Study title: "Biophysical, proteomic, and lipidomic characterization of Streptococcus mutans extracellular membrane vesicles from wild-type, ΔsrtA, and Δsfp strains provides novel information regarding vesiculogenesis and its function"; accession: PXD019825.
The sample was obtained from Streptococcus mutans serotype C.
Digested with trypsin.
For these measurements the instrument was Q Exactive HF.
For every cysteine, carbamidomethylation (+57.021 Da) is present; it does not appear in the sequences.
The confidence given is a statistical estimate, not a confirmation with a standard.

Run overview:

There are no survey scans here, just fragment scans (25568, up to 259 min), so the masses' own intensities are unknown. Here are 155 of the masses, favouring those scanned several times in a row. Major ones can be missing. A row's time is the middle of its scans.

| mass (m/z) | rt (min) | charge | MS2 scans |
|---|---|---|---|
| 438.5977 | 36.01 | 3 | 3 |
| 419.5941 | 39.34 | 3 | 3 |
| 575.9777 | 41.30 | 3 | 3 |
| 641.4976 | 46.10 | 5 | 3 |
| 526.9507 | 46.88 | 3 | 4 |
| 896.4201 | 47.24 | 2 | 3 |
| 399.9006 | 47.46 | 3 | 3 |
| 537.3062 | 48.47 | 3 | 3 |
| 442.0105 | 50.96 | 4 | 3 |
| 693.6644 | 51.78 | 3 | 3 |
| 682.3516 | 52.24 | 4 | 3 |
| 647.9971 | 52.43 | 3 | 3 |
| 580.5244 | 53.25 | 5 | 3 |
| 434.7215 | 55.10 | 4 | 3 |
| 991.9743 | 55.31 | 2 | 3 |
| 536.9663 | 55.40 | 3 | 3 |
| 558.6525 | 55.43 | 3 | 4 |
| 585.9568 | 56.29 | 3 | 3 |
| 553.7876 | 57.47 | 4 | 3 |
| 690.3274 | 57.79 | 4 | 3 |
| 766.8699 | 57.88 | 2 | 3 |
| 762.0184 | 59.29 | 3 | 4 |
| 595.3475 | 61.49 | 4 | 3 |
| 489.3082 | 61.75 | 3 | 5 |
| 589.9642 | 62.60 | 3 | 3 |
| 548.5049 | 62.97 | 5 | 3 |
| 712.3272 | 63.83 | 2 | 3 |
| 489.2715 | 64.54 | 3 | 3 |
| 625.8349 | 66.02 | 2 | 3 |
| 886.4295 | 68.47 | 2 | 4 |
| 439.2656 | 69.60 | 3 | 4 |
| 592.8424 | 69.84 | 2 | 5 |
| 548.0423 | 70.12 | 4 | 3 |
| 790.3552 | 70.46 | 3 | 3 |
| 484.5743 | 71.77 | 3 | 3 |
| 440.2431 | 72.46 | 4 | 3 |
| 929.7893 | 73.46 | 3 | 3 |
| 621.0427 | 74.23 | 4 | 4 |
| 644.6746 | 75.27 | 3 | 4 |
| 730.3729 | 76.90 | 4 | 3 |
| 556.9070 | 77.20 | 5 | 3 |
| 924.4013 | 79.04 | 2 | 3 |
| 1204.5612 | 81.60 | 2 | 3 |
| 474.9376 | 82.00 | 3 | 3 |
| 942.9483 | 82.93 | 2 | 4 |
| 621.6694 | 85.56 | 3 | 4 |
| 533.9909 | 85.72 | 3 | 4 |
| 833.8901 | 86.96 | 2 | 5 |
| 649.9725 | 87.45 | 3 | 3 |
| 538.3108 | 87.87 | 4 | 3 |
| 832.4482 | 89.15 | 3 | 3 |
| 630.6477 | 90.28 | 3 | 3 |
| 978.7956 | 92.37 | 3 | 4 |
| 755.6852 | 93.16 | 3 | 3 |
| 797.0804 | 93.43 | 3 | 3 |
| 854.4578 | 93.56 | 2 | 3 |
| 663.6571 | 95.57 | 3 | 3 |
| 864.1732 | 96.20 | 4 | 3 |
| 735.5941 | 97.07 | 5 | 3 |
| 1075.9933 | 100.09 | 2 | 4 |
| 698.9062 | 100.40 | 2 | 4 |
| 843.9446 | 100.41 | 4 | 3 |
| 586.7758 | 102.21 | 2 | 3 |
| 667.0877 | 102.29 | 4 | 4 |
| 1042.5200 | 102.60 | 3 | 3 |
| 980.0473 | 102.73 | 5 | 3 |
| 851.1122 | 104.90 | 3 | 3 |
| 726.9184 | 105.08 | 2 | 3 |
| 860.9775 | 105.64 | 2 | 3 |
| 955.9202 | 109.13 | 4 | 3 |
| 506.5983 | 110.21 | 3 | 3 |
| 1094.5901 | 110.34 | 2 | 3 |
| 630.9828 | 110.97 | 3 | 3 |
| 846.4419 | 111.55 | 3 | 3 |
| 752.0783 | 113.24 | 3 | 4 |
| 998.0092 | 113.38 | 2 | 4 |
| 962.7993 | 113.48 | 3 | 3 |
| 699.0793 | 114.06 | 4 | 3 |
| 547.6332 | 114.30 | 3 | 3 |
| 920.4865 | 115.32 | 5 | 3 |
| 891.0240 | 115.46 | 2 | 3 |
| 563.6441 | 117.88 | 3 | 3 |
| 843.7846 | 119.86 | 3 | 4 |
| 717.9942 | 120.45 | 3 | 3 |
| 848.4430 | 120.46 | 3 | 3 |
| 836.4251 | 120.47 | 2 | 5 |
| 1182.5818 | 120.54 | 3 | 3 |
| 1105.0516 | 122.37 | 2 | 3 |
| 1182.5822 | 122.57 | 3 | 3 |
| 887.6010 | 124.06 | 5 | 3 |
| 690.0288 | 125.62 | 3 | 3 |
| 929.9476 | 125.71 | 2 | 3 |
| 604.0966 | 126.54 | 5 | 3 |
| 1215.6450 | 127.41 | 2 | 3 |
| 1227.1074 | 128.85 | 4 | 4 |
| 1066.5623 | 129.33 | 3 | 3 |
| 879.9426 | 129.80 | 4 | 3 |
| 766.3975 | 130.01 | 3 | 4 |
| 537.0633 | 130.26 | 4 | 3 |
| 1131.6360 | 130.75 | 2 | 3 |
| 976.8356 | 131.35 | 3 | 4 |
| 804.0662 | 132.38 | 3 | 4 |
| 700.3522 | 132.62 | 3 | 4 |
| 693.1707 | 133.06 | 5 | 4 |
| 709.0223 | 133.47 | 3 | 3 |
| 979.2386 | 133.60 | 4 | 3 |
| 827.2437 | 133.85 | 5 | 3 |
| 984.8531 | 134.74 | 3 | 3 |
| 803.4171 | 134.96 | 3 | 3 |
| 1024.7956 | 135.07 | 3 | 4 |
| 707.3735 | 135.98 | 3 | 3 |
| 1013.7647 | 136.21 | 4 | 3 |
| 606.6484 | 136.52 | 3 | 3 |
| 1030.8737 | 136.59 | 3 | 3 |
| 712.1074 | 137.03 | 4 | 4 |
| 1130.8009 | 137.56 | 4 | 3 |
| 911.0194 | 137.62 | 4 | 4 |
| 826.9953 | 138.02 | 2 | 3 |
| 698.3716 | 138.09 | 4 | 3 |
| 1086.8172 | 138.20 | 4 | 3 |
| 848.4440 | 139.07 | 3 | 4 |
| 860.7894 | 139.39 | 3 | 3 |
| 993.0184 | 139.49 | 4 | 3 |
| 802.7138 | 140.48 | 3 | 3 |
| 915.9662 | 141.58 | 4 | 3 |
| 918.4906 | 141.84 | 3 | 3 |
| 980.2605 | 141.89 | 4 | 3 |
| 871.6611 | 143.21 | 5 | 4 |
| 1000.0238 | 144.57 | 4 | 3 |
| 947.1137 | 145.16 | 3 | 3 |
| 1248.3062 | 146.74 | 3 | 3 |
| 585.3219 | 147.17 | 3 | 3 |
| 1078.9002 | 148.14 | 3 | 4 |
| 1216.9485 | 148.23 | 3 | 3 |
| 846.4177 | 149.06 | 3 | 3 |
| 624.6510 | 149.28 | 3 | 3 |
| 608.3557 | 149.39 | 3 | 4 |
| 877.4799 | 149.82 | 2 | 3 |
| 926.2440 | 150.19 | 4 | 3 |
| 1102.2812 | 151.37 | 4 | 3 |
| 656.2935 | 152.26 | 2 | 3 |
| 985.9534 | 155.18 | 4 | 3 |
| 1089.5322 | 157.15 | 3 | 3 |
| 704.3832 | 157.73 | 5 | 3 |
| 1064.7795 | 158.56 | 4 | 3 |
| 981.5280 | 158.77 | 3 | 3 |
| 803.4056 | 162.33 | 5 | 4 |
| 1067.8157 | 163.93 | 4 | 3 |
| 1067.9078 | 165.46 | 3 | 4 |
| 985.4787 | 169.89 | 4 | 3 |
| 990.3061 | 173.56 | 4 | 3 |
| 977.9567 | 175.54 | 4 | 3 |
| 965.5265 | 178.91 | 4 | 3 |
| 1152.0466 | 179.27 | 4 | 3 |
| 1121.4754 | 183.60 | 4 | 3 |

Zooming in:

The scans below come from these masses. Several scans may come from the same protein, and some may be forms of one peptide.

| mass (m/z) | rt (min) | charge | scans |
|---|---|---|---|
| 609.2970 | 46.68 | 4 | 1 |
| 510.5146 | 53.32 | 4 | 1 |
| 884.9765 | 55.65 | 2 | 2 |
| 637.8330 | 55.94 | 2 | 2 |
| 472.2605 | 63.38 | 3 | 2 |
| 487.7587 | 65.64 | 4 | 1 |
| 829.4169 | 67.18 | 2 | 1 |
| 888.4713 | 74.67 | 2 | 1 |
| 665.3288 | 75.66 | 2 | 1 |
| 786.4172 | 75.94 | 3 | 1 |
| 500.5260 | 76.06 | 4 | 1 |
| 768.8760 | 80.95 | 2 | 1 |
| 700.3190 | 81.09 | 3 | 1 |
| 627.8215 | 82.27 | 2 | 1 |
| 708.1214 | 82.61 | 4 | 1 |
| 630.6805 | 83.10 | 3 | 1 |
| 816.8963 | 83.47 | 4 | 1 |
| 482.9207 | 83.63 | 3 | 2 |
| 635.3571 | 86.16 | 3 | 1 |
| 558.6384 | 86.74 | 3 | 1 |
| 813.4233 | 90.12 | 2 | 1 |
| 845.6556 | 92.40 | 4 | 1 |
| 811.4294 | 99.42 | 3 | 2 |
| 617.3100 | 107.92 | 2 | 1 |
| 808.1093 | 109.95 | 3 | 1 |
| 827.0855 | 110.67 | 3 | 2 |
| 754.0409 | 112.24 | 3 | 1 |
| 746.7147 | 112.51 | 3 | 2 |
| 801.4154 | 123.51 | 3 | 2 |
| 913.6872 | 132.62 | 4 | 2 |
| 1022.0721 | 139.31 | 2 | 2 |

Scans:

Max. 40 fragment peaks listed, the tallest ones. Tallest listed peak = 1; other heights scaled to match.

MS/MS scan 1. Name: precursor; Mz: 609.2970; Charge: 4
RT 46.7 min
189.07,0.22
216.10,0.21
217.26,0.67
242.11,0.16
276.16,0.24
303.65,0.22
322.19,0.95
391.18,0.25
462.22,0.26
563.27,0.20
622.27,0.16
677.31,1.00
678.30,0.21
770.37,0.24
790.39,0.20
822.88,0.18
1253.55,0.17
Candidates:
#1 IAHPDDVKSHYYFAINTADEK (very likely, 90%)
Matched peaks: 216.10 -> int(NT) | 276.16 -> y2+ | 322.19 -> b3+ | 391.18 -> y3+ | 462.22 -> y4+ | 563.27 -> y5+ | 677.31 -> y6+ | 790.39 -> y7+ | 822.88 -> b14++

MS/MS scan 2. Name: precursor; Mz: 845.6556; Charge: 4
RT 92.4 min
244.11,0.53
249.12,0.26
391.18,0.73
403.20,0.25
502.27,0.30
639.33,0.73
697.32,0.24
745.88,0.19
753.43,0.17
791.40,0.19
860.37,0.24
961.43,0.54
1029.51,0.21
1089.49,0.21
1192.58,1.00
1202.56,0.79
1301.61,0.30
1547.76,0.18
Candidates:
#1 EFVPIHENTVNMYVCGPTVYNYIHVGNGR (toss-up, 60%)
Matched peaks: 249.12 -> a2+ | 403.20 -> y4+ | 502.27 -> y5+ | 639.33 -> y6+ | 1029.51 -> y9+ | 1192.58 -> y10+
Likely interfering peptide: GWFVLQTYSGYENK [z=2] - 244.11 -> b2+ | 391.18 -> b3+ | 697.32 -> y6+ | 860.37 -> y7+ | 1202.56 -> y10+

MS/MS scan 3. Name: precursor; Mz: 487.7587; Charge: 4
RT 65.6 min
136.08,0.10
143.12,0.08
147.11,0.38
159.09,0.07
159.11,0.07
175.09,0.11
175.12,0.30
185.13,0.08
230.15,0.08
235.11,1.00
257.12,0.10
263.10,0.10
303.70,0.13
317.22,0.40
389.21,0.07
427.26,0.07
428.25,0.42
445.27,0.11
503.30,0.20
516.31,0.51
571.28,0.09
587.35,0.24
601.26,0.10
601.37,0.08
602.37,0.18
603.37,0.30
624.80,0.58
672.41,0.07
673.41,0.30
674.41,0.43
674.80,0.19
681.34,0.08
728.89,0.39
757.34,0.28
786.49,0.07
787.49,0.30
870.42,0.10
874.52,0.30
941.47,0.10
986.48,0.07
Candidates:
#1 DFTKADAIRDDLAAQGIK (very likely, 90%)
Matched peaks: 147.11 -> y1+ | 159.11 -> y3++ | 185.13 -> int(AI) | 230.15 -> int(TK) | 235.11 -> a2+ | 257.12 -> int(AQG) | 263.10 -> b2+ | 317.22 -> y3+ | 428.25 -> y4-NH3+ | 445.27 -> y4+ | 516.31 -> y5+ | 587.35 -> y6+ | 624.80 -> b11++ | 681.34 -> b12++ | 728.89 -> y14++

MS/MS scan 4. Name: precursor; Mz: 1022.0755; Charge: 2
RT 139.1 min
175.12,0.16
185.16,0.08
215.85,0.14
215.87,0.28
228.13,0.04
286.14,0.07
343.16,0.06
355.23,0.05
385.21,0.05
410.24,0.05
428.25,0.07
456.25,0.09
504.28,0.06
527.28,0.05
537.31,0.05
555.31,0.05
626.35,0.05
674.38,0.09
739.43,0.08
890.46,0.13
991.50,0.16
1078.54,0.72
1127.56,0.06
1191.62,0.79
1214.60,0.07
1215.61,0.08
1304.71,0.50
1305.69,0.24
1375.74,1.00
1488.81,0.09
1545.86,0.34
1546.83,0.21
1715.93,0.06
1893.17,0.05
Candidates:
#1 VLNGLGIAIISTSEGLLTDR via the M+1 peak (very likely, 90%)
Matched peaks: 175.12 -> y1+ | 185.16 -> a2+ | 228.13 -> int(LN) | 355.23 -> int(LGIA) | 504.28 -> y4+ | 537.31 -> b6-NH3+ | 674.38 -> y6+ | 890.46 -> y8+ | 991.50 -> y9+ | 1078.54 -> y10+ | 1191.62 -> y11+ | 1304.71 -> y12+ | 1375.74 -> y13+ | 1488.81 -> y14+ | 1545.86 -> y15+

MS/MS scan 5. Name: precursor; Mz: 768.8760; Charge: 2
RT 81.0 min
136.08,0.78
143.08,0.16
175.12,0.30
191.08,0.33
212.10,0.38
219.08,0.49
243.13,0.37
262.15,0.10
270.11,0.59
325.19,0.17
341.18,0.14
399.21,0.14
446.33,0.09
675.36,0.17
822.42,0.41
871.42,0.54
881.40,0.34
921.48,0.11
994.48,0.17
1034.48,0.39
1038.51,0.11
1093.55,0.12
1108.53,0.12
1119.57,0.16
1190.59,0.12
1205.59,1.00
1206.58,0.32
Candidates:
#1 SMIPNLLNSNYDR (near certain, 99%)
Matched peaks: 136.08 -> imm Y | 175.12 -> y1+ | 191.08 -> a2+ | 212.10 -> int(PN) | 219.08 -> b2+ | 325.19 -> int(IPN) | 881.40 -> y7+ | 994.48 -> y8+ | 1108.53 -> y9+ | 1205.59 -> y10+

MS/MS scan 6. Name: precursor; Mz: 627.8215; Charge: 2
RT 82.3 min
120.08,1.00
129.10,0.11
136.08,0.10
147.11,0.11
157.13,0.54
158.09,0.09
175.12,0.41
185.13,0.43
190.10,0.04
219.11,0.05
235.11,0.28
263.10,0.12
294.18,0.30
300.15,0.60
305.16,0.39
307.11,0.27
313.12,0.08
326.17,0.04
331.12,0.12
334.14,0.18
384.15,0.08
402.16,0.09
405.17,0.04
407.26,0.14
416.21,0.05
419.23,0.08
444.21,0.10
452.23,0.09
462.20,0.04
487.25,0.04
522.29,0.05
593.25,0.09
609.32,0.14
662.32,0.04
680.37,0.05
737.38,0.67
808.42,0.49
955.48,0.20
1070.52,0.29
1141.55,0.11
Candidates:
#1 LADFAGASDIFK (near certain, 99%)
Matched peaks: 120.08 -> imm F | 129.10 -> y1-H2O+ | 147.11 -> y1+ | 157.13 -> a2+ | 185.13 -> b2+ | 219.11 -> int(FA) | 235.11 -> int(DF-CO) | 263.10 -> int(DF) | 294.18 -> y2+ | 300.15 -> b3+ | 331.12 -> int(GASD) | 334.14 -> int(ADF) | 405.17 -> int(ADFA) | 407.26 -> y3+ | 522.29 -> y4+ | 609.32 -> y5+ | 680.37 -> y6+ | 737.38 -> y7+ | 808.42 -> y8+ | 955.48 -> y9+ | 1070.52 -> y10+ | 1141.55 -> y11+

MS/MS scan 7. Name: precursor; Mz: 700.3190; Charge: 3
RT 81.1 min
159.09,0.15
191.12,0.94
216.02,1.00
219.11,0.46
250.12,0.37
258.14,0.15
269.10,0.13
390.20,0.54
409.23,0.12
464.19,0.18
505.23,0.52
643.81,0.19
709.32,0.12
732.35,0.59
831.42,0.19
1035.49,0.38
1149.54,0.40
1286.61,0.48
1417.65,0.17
Candidates:
#1 FANYWMHNGFVNIDNEK (near certain, 99%)
Matched peaks: 159.09 -> imm W | 191.12 -> a2+ | 219.11 -> b2+ | 258.14 -> y2-H2O+ | 269.10 -> int(MH) | 390.20 -> y3+ | 464.19 -> int(NYW) | 505.23 -> y4+ | 643.81 -> y11++ | 709.32 -> y12++ | 732.35 -> y6+ | 831.42 -> y7+ | 1035.49 -> y9+ | 1149.54 -> y10+ | 1286.61 -> y11+ | 1417.65 -> y12+

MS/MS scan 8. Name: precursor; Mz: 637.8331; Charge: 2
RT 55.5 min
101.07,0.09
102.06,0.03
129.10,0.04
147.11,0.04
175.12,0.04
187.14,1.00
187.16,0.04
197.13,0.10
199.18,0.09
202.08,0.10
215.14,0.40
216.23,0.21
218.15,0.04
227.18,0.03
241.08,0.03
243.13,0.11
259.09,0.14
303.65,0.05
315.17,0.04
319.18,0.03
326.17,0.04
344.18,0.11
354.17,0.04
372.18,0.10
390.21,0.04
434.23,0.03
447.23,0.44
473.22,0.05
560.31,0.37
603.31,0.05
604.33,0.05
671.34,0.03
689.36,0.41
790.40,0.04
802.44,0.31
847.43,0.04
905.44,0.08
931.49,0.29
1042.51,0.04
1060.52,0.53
Candidates:
#1 TLEELEIGASGR (near certain, 99%)
Matched peaks: 102.06 -> imm E | 175.12 -> y1+ | 187.14 -> a2+ | 197.13 -> b2-H2O+ | 215.14 -> b2+ | 241.08 -> int(EE-H2O) | 243.13 -> int(LE) | 259.09 -> int(EE) | 319.18 -> y3+ | 326.17 -> b3-H2O+ | 344.18 -> b3+ | 354.17 -> int(LEE-H2O) | 372.18 -> int(LEE) | 390.21 -> y4+ | 447.23 -> y5+ | 473.22 -> b4+ | 560.31 -> y6+ | 671.34 -> y7-H2O+ | 689.36 -> y7+ | 802.44 -> y8+ | 931.49 -> y9+ | 1042.51 -> y10-H2O+ | 1060.52 -> y10+

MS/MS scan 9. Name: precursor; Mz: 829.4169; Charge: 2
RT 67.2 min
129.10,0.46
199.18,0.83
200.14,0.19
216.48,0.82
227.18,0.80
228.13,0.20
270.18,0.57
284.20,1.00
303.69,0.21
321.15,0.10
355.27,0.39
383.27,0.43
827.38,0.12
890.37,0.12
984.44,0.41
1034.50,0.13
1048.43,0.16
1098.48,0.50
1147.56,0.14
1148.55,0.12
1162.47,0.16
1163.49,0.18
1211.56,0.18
Candidates:
#1 ILGVLNGTSNFM[Oxidation]M[Oxidation]TK (very likely, 90%)
Matched peaks: 129.10 -> y1-H2O+ | 199.18 -> a2+ | 200.14 -> int(LN-CO) | 227.18 -> b2+ | 228.13 -> int(LN) | 270.18 -> int(LGV) | 284.20 -> b3+ | 355.27 -> a4+ | 383.27 -> b4+ | 890.37 -> y7+ | 984.44 -> y9-CH4SO+ | 1048.43 -> y9+ | 1098.48 -> y10-CH4SO+ | 1211.56 -> y11-CH4SO+

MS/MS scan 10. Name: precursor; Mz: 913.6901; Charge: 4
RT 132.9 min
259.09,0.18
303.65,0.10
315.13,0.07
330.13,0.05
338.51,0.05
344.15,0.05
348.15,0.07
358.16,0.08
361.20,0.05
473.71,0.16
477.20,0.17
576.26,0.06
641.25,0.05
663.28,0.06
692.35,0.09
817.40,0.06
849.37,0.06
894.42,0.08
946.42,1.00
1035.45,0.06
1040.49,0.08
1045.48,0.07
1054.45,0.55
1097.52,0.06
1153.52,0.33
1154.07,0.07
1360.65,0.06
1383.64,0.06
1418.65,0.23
Candidates:
#1 FAEEVLQADDEVLISVMEHHSNIVPWQEACR (very likely, 90%)
Matched peaks: 259.09 -> int(EE) | 315.13 -> int(QAD) | 330.13 -> int(AEE) | 348.15 -> b3+ | 358.16 -> int(EEV) | 473.71 -> y7++ | 477.20 -> b4+ | 576.26 -> b5+ | 663.28 -> y5+ | 817.40 -> b7+ | 849.37 -> y6+ | 946.42 -> y7+ | 1040.49 -> y17++ | 1045.48 -> y8+

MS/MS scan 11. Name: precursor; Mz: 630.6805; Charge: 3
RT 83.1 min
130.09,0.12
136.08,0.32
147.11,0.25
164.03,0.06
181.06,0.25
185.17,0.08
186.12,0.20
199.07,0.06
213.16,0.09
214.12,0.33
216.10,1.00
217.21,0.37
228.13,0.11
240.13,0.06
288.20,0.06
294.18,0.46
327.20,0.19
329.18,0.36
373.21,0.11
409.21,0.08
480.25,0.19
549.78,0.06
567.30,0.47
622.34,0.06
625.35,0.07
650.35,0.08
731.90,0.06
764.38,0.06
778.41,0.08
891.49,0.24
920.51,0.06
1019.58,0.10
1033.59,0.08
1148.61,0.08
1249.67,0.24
Candidates:
#1 SQLVNVTEKLQAVADFK (near certain, 99%)
Matched peaks: 130.09 -> y1-NH3+ | 147.11 -> y1+ | 185.17 -> int(LV-CO) | 186.12 -> int(VN-CO) | 199.07 -> b2-NH3+ | 213.16 -> int(LV) | 214.12 -> int(VN) | 216.10 -> b2+ | 294.18 -> y2+ | 327.20 -> int(LVN) | 329.18 -> b3+ | 409.21 -> y3+ | 480.25 -> y4+ | 625.35 -> y11++ | 650.35 -> y6+ | 731.90 -> y13++ | 778.41 -> y7+ | 891.49 -> y8+ | 1019.58 -> y9+ | 1148.61 -> y10+ | 1249.67 -> y11+

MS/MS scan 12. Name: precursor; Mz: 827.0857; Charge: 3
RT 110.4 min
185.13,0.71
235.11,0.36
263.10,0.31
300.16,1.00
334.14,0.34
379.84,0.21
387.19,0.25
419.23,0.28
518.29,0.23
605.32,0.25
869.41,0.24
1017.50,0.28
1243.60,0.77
Candidates:
#1 LADFAGASDIFKGGFITYSIEEK (very likely, 90%)
Matched peaks: 185.13 -> b2+ | 235.11 -> int(DF-CO) | 263.10 -> int(DF) | 300.16 -> b3+ | 334.14 -> int(ADF) | 387.19 -> y3-H2O+ | 419.23 -> int(GFIT) | 518.29 -> y4+ | 605.32 -> y5+ | 869.41 -> y7+ | 1243.60 -> y11+

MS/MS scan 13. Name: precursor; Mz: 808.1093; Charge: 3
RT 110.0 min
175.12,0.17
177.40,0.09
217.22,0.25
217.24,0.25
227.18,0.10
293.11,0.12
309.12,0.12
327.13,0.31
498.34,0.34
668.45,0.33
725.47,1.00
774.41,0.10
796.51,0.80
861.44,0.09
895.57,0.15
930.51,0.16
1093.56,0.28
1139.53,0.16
Candidates:
#1 LAQDKGVAFYYEAAVAGGIPILR (very likely, 90%)
Matched peaks: 175.12 -> y1+ | 227.18 -> int(IL) | 293.11 -> int(YE) | 498.34 -> y4+ | 668.45 -> y6+ | 725.47 -> y7+ | 796.51 -> y8+ | 895.57 -> y9+ | 930.51 -> b9+ | 1093.56 -> b10+

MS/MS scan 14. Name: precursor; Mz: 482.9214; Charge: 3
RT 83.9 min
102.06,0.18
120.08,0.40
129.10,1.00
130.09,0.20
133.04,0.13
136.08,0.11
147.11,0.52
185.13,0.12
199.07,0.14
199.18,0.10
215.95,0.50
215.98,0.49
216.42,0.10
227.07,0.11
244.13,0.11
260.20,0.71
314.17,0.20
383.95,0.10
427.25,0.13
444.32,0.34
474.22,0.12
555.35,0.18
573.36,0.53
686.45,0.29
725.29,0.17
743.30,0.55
Candidates:
#1 EDCDKLIEAILK (very likely, 90%)
Matched peaks: 102.06 -> a1+ | 129.10 -> y1-H2O+ | 130.09 -> y1-NH3+ | 133.04 -> imm C(cam) | 147.11 -> y1+ | 185.13 -> int(AI) | 227.07 -> b2-H2O+ | 244.13 -> int(DK) | 260.20 -> y2+ | 314.17 -> int(IEA) | 427.25 -> int(LIEA) | 444.32 -> y4+ | 555.35 -> y5-H2O+ | 573.36 -> y5+ | 686.45 -> y6+ | 743.30 -> b6-H2O+

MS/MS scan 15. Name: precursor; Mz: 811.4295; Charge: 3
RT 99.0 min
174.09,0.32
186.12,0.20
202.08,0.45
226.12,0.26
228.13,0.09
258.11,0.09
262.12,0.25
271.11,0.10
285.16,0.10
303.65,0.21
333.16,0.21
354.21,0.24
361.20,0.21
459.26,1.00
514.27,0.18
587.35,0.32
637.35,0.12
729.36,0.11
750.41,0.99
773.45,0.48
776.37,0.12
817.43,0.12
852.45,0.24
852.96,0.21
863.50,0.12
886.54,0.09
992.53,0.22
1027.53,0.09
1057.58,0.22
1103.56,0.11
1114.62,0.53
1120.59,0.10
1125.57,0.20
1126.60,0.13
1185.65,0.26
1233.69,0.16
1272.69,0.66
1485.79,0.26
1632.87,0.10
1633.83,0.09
Candidates: unassigned

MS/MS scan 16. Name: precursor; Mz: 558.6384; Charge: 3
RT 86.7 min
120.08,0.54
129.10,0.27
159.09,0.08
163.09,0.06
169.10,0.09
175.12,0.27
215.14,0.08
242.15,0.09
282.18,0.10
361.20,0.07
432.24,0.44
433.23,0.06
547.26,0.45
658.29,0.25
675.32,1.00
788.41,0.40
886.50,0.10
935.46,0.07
Candidates:
#1 IEKPALSFLQDAWR (near certain, 99%)
Matched peaks: 120.08 -> imm F | 159.09 -> imm W | 169.10 -> int(PA) | 175.12 -> y1+ | 215.14 -> a2+ | 242.15 -> int(LQ) | 282.18 -> int(PAL) | 361.20 -> y2+ | 432.24 -> y3+ | 547.26 -> y4+ | 658.29 -> y5-NH3+ | 675.32 -> y5+ | 788.41 -> y6+ | 886.50 -> b8+ | 935.46 -> y7+

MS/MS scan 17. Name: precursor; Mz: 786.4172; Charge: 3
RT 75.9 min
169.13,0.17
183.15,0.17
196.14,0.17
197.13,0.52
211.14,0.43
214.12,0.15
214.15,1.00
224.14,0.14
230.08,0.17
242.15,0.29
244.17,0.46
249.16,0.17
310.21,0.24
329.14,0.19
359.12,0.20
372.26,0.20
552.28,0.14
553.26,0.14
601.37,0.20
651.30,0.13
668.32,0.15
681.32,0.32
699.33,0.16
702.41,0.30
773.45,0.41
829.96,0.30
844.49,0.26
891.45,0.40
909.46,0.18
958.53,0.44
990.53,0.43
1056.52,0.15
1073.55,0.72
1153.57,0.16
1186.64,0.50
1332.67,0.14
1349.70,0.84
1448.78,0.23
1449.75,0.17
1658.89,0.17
Candidates:
#1 QIVNDEPLVYLDNAATTQKPK (near certain, 99%)
Matched peaks: 183.15 -> int(PL-CO) | 211.14 -> int(PL) | 214.12 -> int(VN) | 214.15 -> a2+ | 224.14 -> b2-H2O+ | 230.08 -> int(ND) | 242.15 -> b2+ | 244.17 -> y2+ | 310.21 -> int(PLV) | 329.14 -> int(VND) | 359.12 -> int(NDE) | 372.26 -> y3+ | 552.28 -> b5-H2O+ | 553.26 -> b5-NH3+ | 601.37 -> y5+ | 681.32 -> b6-H2O+ | 699.33 -> b6+ | 702.41 -> y6+ | 773.45 -> y7+ | 829.96 -> y15++ | 844.49 -> y8+ | 891.45 -> b8-H2O+ | 909.46 -> b8+ | 958.53 -> y9+ | 990.53 -> b9-H2O+ | 1056.52 -> y10-NH3+ | 1073.55 -> y10+ | 1153.57 -> b10-H2O+ | 1186.64 -> y11+ | 1332.67 -> y12-NH3+ | 1349.70 -> y12+ | 1448.78 -> y13+ | 1658.89 -> y15+

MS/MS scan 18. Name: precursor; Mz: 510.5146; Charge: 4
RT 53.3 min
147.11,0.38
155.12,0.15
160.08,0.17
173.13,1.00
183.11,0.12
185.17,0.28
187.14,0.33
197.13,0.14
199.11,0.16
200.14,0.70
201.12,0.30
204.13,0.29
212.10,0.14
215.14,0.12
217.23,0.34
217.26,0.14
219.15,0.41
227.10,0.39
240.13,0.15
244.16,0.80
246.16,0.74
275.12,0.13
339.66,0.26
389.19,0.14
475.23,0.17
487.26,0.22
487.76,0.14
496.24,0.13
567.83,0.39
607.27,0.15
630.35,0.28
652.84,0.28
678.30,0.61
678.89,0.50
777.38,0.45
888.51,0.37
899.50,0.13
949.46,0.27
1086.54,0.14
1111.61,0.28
Candidates:
#1 HHFAGQVITVPEVQYEGK (very likely, 90%)
Matched peaks: 147.11 -> y1+ | 204.13 -> y2+ | 275.12 -> b2+ | 339.66 -> b6++ | 389.19 -> b7++ | 475.23 -> y8++ | 496.24 -> y4+ | 607.27 -> y5-NH3+ | 678.30 -> b6+ | 777.38 -> b7+ | 949.46 -> y8+

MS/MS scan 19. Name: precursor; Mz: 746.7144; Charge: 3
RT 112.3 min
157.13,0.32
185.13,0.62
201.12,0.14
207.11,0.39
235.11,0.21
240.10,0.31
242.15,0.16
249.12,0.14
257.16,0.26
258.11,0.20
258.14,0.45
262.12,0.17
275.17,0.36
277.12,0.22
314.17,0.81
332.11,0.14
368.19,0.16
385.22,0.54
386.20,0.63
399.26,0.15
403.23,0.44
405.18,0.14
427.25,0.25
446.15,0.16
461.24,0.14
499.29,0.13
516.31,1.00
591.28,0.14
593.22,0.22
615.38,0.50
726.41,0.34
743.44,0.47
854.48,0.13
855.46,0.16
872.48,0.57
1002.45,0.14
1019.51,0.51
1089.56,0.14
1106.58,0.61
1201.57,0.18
Candidates:
#1 LAEIFNSEDISFEQVLQQK (near certain, 99%)
Matched peaks: 157.13 -> a2+ | 185.13 -> b2+ | 201.12 -> int(IS) | 207.11 -> int(SF-CO) | 235.11 -> int(SF) | 240.10 -> int(EQ-H2O) | 242.15 -> int(LQ) | 249.12 -> int(FE-CO) | 257.16 -> y2-H2O+ | 258.11 -> int(EQ) | 258.14 -> y2-NH3+ | 262.12 -> int(FN) | 275.17 -> y2+ | 277.12 -> int(FE) | 314.17 -> b3+ | 332.11 -> int(SED) | 385.22 -> y3-H2O+ | 386.20 -> y3-NH3+ | 399.26 -> a4+ | 403.23 -> y3+ | 405.18 -> int(FEQ) | 427.25 -> b4+ | 446.15 -> int(NSED) | 461.24 -> int(AEIF) | 499.29 -> y4-NH3+ | 516.31 -> y4+ | 615.38 -> y5+ | 726.41 -> y6-NH3+ | 743.44 -> y6+ | 854.48 -> y7-H2O+ | 855.46 -> y7-NH3+ | 872.48 -> y7+ | 1089.56 -> y9-NH3+ | 1106.58 -> y9+ | 1201.57 -> b11-H2O+

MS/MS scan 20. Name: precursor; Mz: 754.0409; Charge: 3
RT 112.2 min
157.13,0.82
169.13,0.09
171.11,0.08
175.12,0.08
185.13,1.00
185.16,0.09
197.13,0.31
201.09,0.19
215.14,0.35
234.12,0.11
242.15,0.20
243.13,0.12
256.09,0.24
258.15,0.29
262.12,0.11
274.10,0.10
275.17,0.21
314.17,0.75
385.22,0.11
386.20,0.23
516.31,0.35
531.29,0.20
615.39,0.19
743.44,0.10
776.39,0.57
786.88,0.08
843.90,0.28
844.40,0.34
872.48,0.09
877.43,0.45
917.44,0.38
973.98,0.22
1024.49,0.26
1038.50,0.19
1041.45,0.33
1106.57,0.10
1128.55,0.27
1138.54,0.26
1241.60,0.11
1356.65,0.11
Relative to scan 19, the neutral mass is about 21.98 Da heavier. The peaks in common include that scan's b2+, b3+, y2+, y4+, y5+, y6+, y7+ and y9+.
Candidates:
#1 LAEIFNSEDISFEQVLQQK + a sodium ion in place of a proton (+21.982 Da) (site open) (very likely, 90%)
Matched peaks: 157.13 -> a2+ | 185.13 -> b2+ | 201.09 -> int(AE) | 215.14 -> int(EI-CO) | 234.12 -> int(FN-CO) | 242.15 -> int(LQ) | 243.13 -> int(EI) | 258.15 -> y2-NH3+ | 262.12 -> int(FN) | 275.17 -> y2+ | 314.17 -> b3+ | 385.22 -> y3-H2O+ | 386.20 -> y3-NH3+ | 516.31 -> y4+ | 615.39 -> y5+ | 743.44 -> y6+ | 786.88 -> y13++ | 843.90 -> y14++ | 844.40 -> y14++ isotope | 872.48 -> y7+ | 917.44 -> y15++ | 973.98 -> y16++ | 1038.50 -> y17++ | 1041.45 -> b9+ | 1106.57 -> y9+ | 1356.65 -> y11+

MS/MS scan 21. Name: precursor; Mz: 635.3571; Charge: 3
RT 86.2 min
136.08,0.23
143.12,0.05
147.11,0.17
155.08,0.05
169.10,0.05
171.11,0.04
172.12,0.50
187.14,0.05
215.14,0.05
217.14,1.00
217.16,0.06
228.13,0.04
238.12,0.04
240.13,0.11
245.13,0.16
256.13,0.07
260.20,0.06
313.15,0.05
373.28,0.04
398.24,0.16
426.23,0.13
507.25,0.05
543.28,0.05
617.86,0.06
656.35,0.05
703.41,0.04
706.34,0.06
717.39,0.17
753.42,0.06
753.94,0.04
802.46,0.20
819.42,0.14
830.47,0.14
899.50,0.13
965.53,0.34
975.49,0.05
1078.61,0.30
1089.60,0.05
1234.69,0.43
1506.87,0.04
Candidates:
#1 MLGPTGIGVLYGKEDILK (near certain, 99%)
Matched peaks: 136.08 -> imm Y | 143.12 -> int(LG-CO) | 147.11 -> y1+ | 155.08 -> int(GP) | 171.11 -> int(LG) | 187.14 -> y3++ | 217.14 -> a2+ | 228.13 -> int(GIG) | 238.12 -> int(GPT-H2O) | 245.13 -> b2+ | 256.13 -> int(GPT) | 260.20 -> y2+ | 313.15 -> int(GPTG) | 373.28 -> y3+ | 426.23 -> int(PTGIG) | 617.86 -> y11++ | 753.42 -> y14++ | 802.46 -> y7+ | 830.47 -> y16++ | 965.53 -> y8+ | 1078.61 -> y9+ | 1234.69 -> y11+

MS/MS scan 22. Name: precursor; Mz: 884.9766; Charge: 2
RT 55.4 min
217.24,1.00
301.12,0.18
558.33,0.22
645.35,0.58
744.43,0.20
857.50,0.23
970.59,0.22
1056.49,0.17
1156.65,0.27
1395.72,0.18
Candidates:
#1 LANGQQGEIIVSGPAVSK via the M+1 peak (very likely, 90%)
Matched peaks: 558.33 -> y6+ | 645.35 -> y7+ | 744.43 -> y8+ | 857.50 -> y9+ | 970.59 -> y10+ | 1156.65 -> y12+ | 1395.72 -> y14-NH3+

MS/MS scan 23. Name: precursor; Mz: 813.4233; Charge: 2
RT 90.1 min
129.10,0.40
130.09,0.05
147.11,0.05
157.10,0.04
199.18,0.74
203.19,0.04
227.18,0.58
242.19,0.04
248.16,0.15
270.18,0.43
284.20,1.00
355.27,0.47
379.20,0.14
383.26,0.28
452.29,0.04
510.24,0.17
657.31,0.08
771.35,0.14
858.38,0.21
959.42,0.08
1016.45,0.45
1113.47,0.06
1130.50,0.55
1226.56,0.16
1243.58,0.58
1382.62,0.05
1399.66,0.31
Relative to scan 9, this peptide measures about 31.99 Da lighter. Shared peaks include scan 9's b2+, b3+ and b4+. Moved by the same mass: scan 9's y7+ to 858.38, y9+ to 1016.45.
Candidates:
#1 ILGVLNGTSNFMMTK (near certain, 99%)
Matched peaks: 129.10 -> y1-H2O+ | 130.09 -> y1-NH3+ | 147.11 -> y1+ | 157.10 -> int(GV) | 199.18 -> a2+ | 227.18 -> b2+ | 248.16 -> y2+ | 270.18 -> int(LGV) | 284.20 -> b3+ | 355.27 -> a4+ | 379.20 -> y3+ | 383.26 -> b4+ | 510.24 -> y4+ | 657.31 -> y5+ | 771.35 -> y6+ | 858.38 -> y7+ | 1016.45 -> y9+ | 1113.47 -> y10-NH3+ | 1130.50 -> y10+ | 1226.56 -> y11-NH3+ | 1243.58 -> y11+ | 1399.66 -> y13+

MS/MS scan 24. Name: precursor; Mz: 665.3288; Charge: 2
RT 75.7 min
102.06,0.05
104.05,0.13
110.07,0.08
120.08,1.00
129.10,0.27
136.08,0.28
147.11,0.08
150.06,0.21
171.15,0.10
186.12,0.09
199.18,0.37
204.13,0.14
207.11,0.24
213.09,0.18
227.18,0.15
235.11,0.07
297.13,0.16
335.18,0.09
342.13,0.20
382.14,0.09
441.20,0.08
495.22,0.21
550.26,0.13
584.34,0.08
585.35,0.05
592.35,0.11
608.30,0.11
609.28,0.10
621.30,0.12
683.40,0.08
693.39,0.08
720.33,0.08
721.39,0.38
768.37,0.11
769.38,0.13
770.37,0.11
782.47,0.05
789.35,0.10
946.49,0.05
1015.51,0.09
Candidates:
#1 LIIDHEPQSFM (near certain, 99%)
Matched peaks: 102.06 -> imm E | 104.05 -> imm M | 110.07 -> imm H | 120.08 -> imm F | 150.06 -> y1+ | 199.18 -> a2+ | 207.11 -> int(SF-CO) | 227.18 -> b2+ | 235.11 -> int(SF) | 297.13 -> y2+ | 382.14 -> int(DHE) | 495.22 -> int(IDHE) | 592.35 -> b5+ | 609.28 -> y5+ | 693.39 -> a6+ | 721.39 -> b6+ | 946.49 -> b8+

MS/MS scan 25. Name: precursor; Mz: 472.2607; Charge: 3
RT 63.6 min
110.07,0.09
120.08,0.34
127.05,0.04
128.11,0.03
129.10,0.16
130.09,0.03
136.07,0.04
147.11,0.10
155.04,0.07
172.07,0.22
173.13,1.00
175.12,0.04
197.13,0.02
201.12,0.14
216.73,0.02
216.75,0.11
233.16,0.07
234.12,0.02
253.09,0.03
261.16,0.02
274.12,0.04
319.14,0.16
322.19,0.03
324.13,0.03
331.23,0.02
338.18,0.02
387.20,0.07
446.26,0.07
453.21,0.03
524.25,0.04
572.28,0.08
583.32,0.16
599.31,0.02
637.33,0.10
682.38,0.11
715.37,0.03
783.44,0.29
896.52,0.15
Candidates:
#1 SLGNFITVHDALK (near certain, 99%)
Matched peaks: 110.07 -> imm H | 120.08 -> imm F | 129.10 -> y1-H2O+ | 130.09 -> y1-NH3+ | 147.11 -> y1+ | 172.07 -> int(GN) | 173.13 -> a2+ | 201.12 -> b2+ | 253.09 -> int(HD) | 319.14 -> int(GNF) | 324.13 -> int(HDA) | 331.23 -> y3+ | 338.18 -> int(TVH) | 446.26 -> y4+ | 453.21 -> int(TVHD) | 583.32 -> y5+ | 599.31 -> y11-NH3++ | 682.38 -> y6+ | 715.37 -> b7-H2O+ | 783.44 -> y7+ | 896.52 -> y8+

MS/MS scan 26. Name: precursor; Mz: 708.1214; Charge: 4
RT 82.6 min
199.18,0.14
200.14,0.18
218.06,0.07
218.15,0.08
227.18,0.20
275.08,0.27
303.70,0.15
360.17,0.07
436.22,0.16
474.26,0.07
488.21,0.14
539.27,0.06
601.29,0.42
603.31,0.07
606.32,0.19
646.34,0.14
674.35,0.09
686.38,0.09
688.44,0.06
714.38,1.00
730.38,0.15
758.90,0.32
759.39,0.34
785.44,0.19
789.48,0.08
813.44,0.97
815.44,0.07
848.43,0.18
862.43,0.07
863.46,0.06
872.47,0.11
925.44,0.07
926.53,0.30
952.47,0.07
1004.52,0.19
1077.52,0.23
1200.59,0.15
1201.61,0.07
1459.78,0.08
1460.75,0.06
Candidates:
#1 ERSDLIVLCGGLGPTEDDLTKQTLAK (very likely, 90%)
Matched peaks: 199.18 -> int(LI-CO) | 200.14 -> y2-H2O+ | 218.06 -> int(CG) | 218.15 -> y2+ | 227.18 -> int(LI) | 275.08 -> int(CGG) | 488.21 -> b4+ | 601.29 -> b5+ | 686.38 -> a6+ | 688.44 -> y6+ | 714.38 -> b6+ | 730.38 -> y13++ | 758.90 -> y14++ | 759.39 -> y14++ isotope | 789.48 -> y7+ | 813.44 -> b7+ | 815.44 -> y15++ | 863.46 -> y17-H2O++ | 872.47 -> y17++ | 926.53 -> b8+ | 952.47 -> y18++ | 1200.59 -> b11+ | 1459.78 -> y13+

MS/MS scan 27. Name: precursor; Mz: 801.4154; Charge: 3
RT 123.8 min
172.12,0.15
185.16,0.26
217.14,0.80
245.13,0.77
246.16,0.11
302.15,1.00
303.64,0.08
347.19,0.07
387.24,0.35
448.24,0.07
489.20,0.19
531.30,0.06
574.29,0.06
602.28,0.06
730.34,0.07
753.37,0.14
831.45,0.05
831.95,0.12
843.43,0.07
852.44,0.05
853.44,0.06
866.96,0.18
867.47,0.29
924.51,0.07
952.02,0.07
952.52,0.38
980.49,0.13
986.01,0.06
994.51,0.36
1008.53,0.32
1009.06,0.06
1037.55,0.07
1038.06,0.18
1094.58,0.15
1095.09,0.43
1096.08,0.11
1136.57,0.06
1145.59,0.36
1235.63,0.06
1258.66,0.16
Candidates:
#1 MLGIPFEDLQLHGVVSAFTAEK (very likely, 90%)
Matched peaks: 217.14 -> a2+ | 245.13 -> b2+ | 302.15 -> b3+ | 347.19 -> y3+ | 448.24 -> y4+ | 489.20 -> int(PFED) | 602.28 -> int(PFEDL) | 730.34 -> int(PFEDLQ) | 852.44 -> y8+ | 853.44 -> y8+ isotope | 994.51 -> y18++ | 1008.53 -> y10+ | 1145.59 -> y11+

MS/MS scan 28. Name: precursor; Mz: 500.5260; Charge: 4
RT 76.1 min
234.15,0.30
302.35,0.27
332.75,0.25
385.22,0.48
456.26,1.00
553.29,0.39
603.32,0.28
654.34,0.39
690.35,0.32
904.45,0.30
Candidates:
#1 RIDAFSVDKSILTGYVSK (very likely, 90%)
Matched peaks: 234.15 -> y2+ | 385.22 -> b3+ | 456.26 -> b4+ | 553.29 -> y5+ | 603.32 -> b5+ | 654.34 -> y6+ | 690.35 -> b6+ | 904.45 -> b8+

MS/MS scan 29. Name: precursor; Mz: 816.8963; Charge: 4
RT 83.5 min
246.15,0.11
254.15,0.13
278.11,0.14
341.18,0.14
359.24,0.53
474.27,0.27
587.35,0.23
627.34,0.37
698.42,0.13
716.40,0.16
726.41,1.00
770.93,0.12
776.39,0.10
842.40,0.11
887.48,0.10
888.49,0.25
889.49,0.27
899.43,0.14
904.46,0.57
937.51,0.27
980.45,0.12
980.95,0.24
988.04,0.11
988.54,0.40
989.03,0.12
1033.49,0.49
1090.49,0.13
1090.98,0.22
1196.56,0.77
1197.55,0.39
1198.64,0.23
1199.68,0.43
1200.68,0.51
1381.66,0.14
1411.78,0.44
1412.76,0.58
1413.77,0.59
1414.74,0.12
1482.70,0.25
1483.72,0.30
Candidates:
#1 VGVKQDVPNFGYYNAETGKYEGMEIDIAR via the M+1 peak (toss-up, 40%)
#2 VGVKQDVPNFGYYN[Deamidated]AETGKYEGMEIDIAR (long shot, 35%)
A deamidated peptide is hard to tell from a heavier isotope of the unmodified one.
Matched peaks for the first candidate: 246.15 -> y2+ | 278.11 -> int(YN) | 359.24 -> y3+ | 474.27 -> y4+ | 587.35 -> y5+ | 627.34 -> b6+ | 698.42 -> a7+ | 716.40 -> y6+ | 726.41 -> b7+ | 904.46 -> y8+ | 937.51 -> b9+ | 980.45 -> y17++ | 980.95 -> y17++ isotope | 1033.49 -> y9+ | 1090.49 -> y19++ | 1196.56 -> y10+ | 1381.66 -> y12+ | 1482.70 -> y13+ | 1483.72 -> y13+ isotope

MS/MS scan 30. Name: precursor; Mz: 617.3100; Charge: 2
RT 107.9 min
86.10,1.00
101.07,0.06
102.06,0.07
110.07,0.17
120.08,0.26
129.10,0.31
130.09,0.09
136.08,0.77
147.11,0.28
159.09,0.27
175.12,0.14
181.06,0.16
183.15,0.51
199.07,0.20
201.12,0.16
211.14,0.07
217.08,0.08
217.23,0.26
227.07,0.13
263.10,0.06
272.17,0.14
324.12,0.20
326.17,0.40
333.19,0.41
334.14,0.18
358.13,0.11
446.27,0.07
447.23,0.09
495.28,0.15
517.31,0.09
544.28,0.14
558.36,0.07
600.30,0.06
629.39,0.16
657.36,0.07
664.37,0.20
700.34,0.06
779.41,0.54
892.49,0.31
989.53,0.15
Candidates:
#1 EDPLDFALWK (near certain, 99%)
Matched peaks: 86.10 -> imm L/I | 102.06 -> a1+ | 120.08 -> imm F | 129.10 -> y1-H2O+ | 130.09 -> y1-NH3+ | 147.11 -> y1+ | 159.09 -> imm W | 183.15 -> int(PL-CO) | 211.14 -> int(PL) | 217.08 -> a2+ | 227.07 -> b2-H2O+ | 263.10 -> int(DF) | 324.12 -> b3-H2O+ | 326.17 -> int(DPL) | 333.19 -> y2+ | 334.14 -> int(DFA) | 446.27 -> y3+ | 447.23 -> int(LDFA) | 495.28 -> y8++ | 517.31 -> y4+ | 544.28 -> y9-NH3++ | 657.36 -> int(PLDFAL) | 664.37 -> y5+ | 779.41 -> y6+ | 892.49 -> y7+ | 989.53 -> y8+

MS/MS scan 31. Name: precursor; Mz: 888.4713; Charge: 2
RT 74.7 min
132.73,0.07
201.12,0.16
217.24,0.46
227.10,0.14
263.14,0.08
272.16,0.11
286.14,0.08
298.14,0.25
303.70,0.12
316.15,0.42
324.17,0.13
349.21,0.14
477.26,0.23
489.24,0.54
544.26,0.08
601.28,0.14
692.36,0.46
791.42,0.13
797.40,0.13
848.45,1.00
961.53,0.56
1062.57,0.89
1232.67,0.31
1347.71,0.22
Candidates:
#1 ISDLDGLTIGVSQGATTK (near certain, 99%)
Matched peaks: 201.12 -> b2+ | 272.16 -> int(GLT) | 286.14 -> int(LDG) | 298.14 -> b3-H2O+ | 316.15 -> b3+ | 349.21 -> y3+ | 477.26 -> y5+ | 544.26 -> b5+ | 601.28 -> b6+ | 692.36 -> y7+ | 791.42 -> y8+ | 797.40 -> b8-H2O+ | 848.45 -> y9+ | 961.53 -> y10+ | 1062.57 -> y11+ | 1232.67 -> y13+ | 1347.71 -> y14+

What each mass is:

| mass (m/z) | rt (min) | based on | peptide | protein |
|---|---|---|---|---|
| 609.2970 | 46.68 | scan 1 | IAHPDDVKSHYYFAINTADEK | Homoserine dehydrogenase (Q8DUG5) |
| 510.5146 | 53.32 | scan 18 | HHFAGQVITVPEVQYEGK | Riboflavin biosynthesis protein (A0AAX1K3T6) |
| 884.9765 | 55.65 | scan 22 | LANGQQGEIIVSGPAVSK via the M+1 peak | dltA |
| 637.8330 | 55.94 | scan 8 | TLEELEIGASGR | cysS |
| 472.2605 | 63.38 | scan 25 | SLGNFITVHDALK | cysS |
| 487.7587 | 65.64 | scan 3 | DFTKADAIRDDLAAQGIK | cysS |
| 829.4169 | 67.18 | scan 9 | ILGVLNGTSNFM[Oxidation]M[Oxidation]TK | Homoserine dehydrogenase (Q8DUG5) |
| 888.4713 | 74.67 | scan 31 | ISDLDGLTIGVSQGATTK | Transporter substrate-binding domain-containing protein (A0AAX1K2U7) |
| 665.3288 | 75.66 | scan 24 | LIIDHEPQSFM | priA |
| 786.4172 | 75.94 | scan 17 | QIVNDEPLVYLDNAATTQKPK | Cysteine desulfurase (A0AAX1K0X7) |
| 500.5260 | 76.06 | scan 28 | RIDAFSVDKSILTGYVSK | Transporter substrate-binding domain-containing protein (A0AAX1K2U7) |
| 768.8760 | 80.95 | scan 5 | SMIPNLLNSNYDR | priA |
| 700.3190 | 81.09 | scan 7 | FANYWMHNGFVNIDNEK | cysS |
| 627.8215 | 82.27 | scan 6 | LADFAGASDIFK | cinA |
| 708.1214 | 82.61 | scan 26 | ERSDLIVLCGGLGPTEDDLTKQTLAK | cinA |
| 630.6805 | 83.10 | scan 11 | SQLVNVTEKLQAVADFK | Homoserine dehydrogenase (Q8DUG5) |
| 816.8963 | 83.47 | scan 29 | VGVKQDVPNFGYYNAETGKYEGMEIDIAR via the M+1 peak (only a guess) | Transporter substrate-binding domain-containing protein (A0AAX1K2U7), if the peptide is right |
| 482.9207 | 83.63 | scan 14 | EDCDKLIEAILK | Cysteine desulfurase (A0AAX1K0X7) |
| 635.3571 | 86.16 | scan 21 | MLGPTGIGVLYGKEDILK | Cysteine desulfurase (A0AAX1K0X7) |
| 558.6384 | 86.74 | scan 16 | IEKPALSFLQDAWR | ABC transporter permease (A0AAX1K0T4) |
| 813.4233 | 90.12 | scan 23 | ILGVLNGTSNFMMTK | Homoserine dehydrogenase (Q8DUG5) |
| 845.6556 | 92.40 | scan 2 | EFVPIHENTVNMYVCGPTVYNYIHVGNGR (uncertain) | cysS, if the peptide is right |
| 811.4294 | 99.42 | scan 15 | unlabelled | - |
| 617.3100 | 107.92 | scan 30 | EDPLDFALWK | cysS |
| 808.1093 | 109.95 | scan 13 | LAQDKGVAFYYEAAVAGGIPILR | Homoserine dehydrogenase (Q8DUG5) |
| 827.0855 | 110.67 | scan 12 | LADFAGASDIFKGGFITYSIEEK | cinA |
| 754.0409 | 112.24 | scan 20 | LAEIFNSEDISFEQVLQQK + a sodium ion in place of a proton (+21.982 Da) (site open) | Homoserine dehydrogenase (Q8DUG5) |
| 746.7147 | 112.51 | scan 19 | LAEIFNSEDISFEQVLQQK | Homoserine dehydrogenase (Q8DUG5) |
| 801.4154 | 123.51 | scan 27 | MLGIPFEDLQLHGVVSAFTAEK | cinA |
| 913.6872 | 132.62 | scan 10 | FAEEVLQADDEVLISVMEHHSNIVPWQEACR | Cysteine desulfurase (A0AAX1K0X7) |
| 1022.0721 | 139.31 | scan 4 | VLNGLGIAIISTSEGLLTDR via the M+1 peak | rpsH |

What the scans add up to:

- Scans 1, 9, 11, 13, 19, 20 and 23: 5 peptides of Homoserine dehydrogenase (SMU_965, Q8DUG5). These scans cover residues 119-141, 155-169, 340-360, 366-384 and 402-418 of its 428 residues.
- Scans 3, 7, 8, 25 and 30: 5 peptides of Cysteine--tRNA ligase (cysS, Q8DWA9). These scans cover residues 158-169, 178-187, 252-268, 272-284 and 417-434 of its 447 residues. Scan 2 may belong here too.
- Scans 5 and 24: 2 peptides of Replication restart protein PriA (priA, Q8CWY3). These scans cover residues 102-114 and 784-794 of its 794 residues.
- Scans 6, 12, 26 and 27: 4 peptides of Putative competence-damage inducible protein (cinA, Q8DRX2). These scans cover residues 58-83, 290-312 and 315-336 of its 418 residues.
- Scans 10, 14, 17 and 21: 4 peptides of Cysteine desulfurase (IGS65_006575, A0AAX1K0X7). These scans cover residues 17-37, 104-134, 225-242 and 389-400 of its 409 residues.
- Scans 28 and 31: 2 peptides of Transporter substrate-binding domain-containing protein (IGS65_001110, A0AAX1K2U7). These scans cover residues 145-162 and 195-212 of its 270 residues. Scan 29 may belong here too.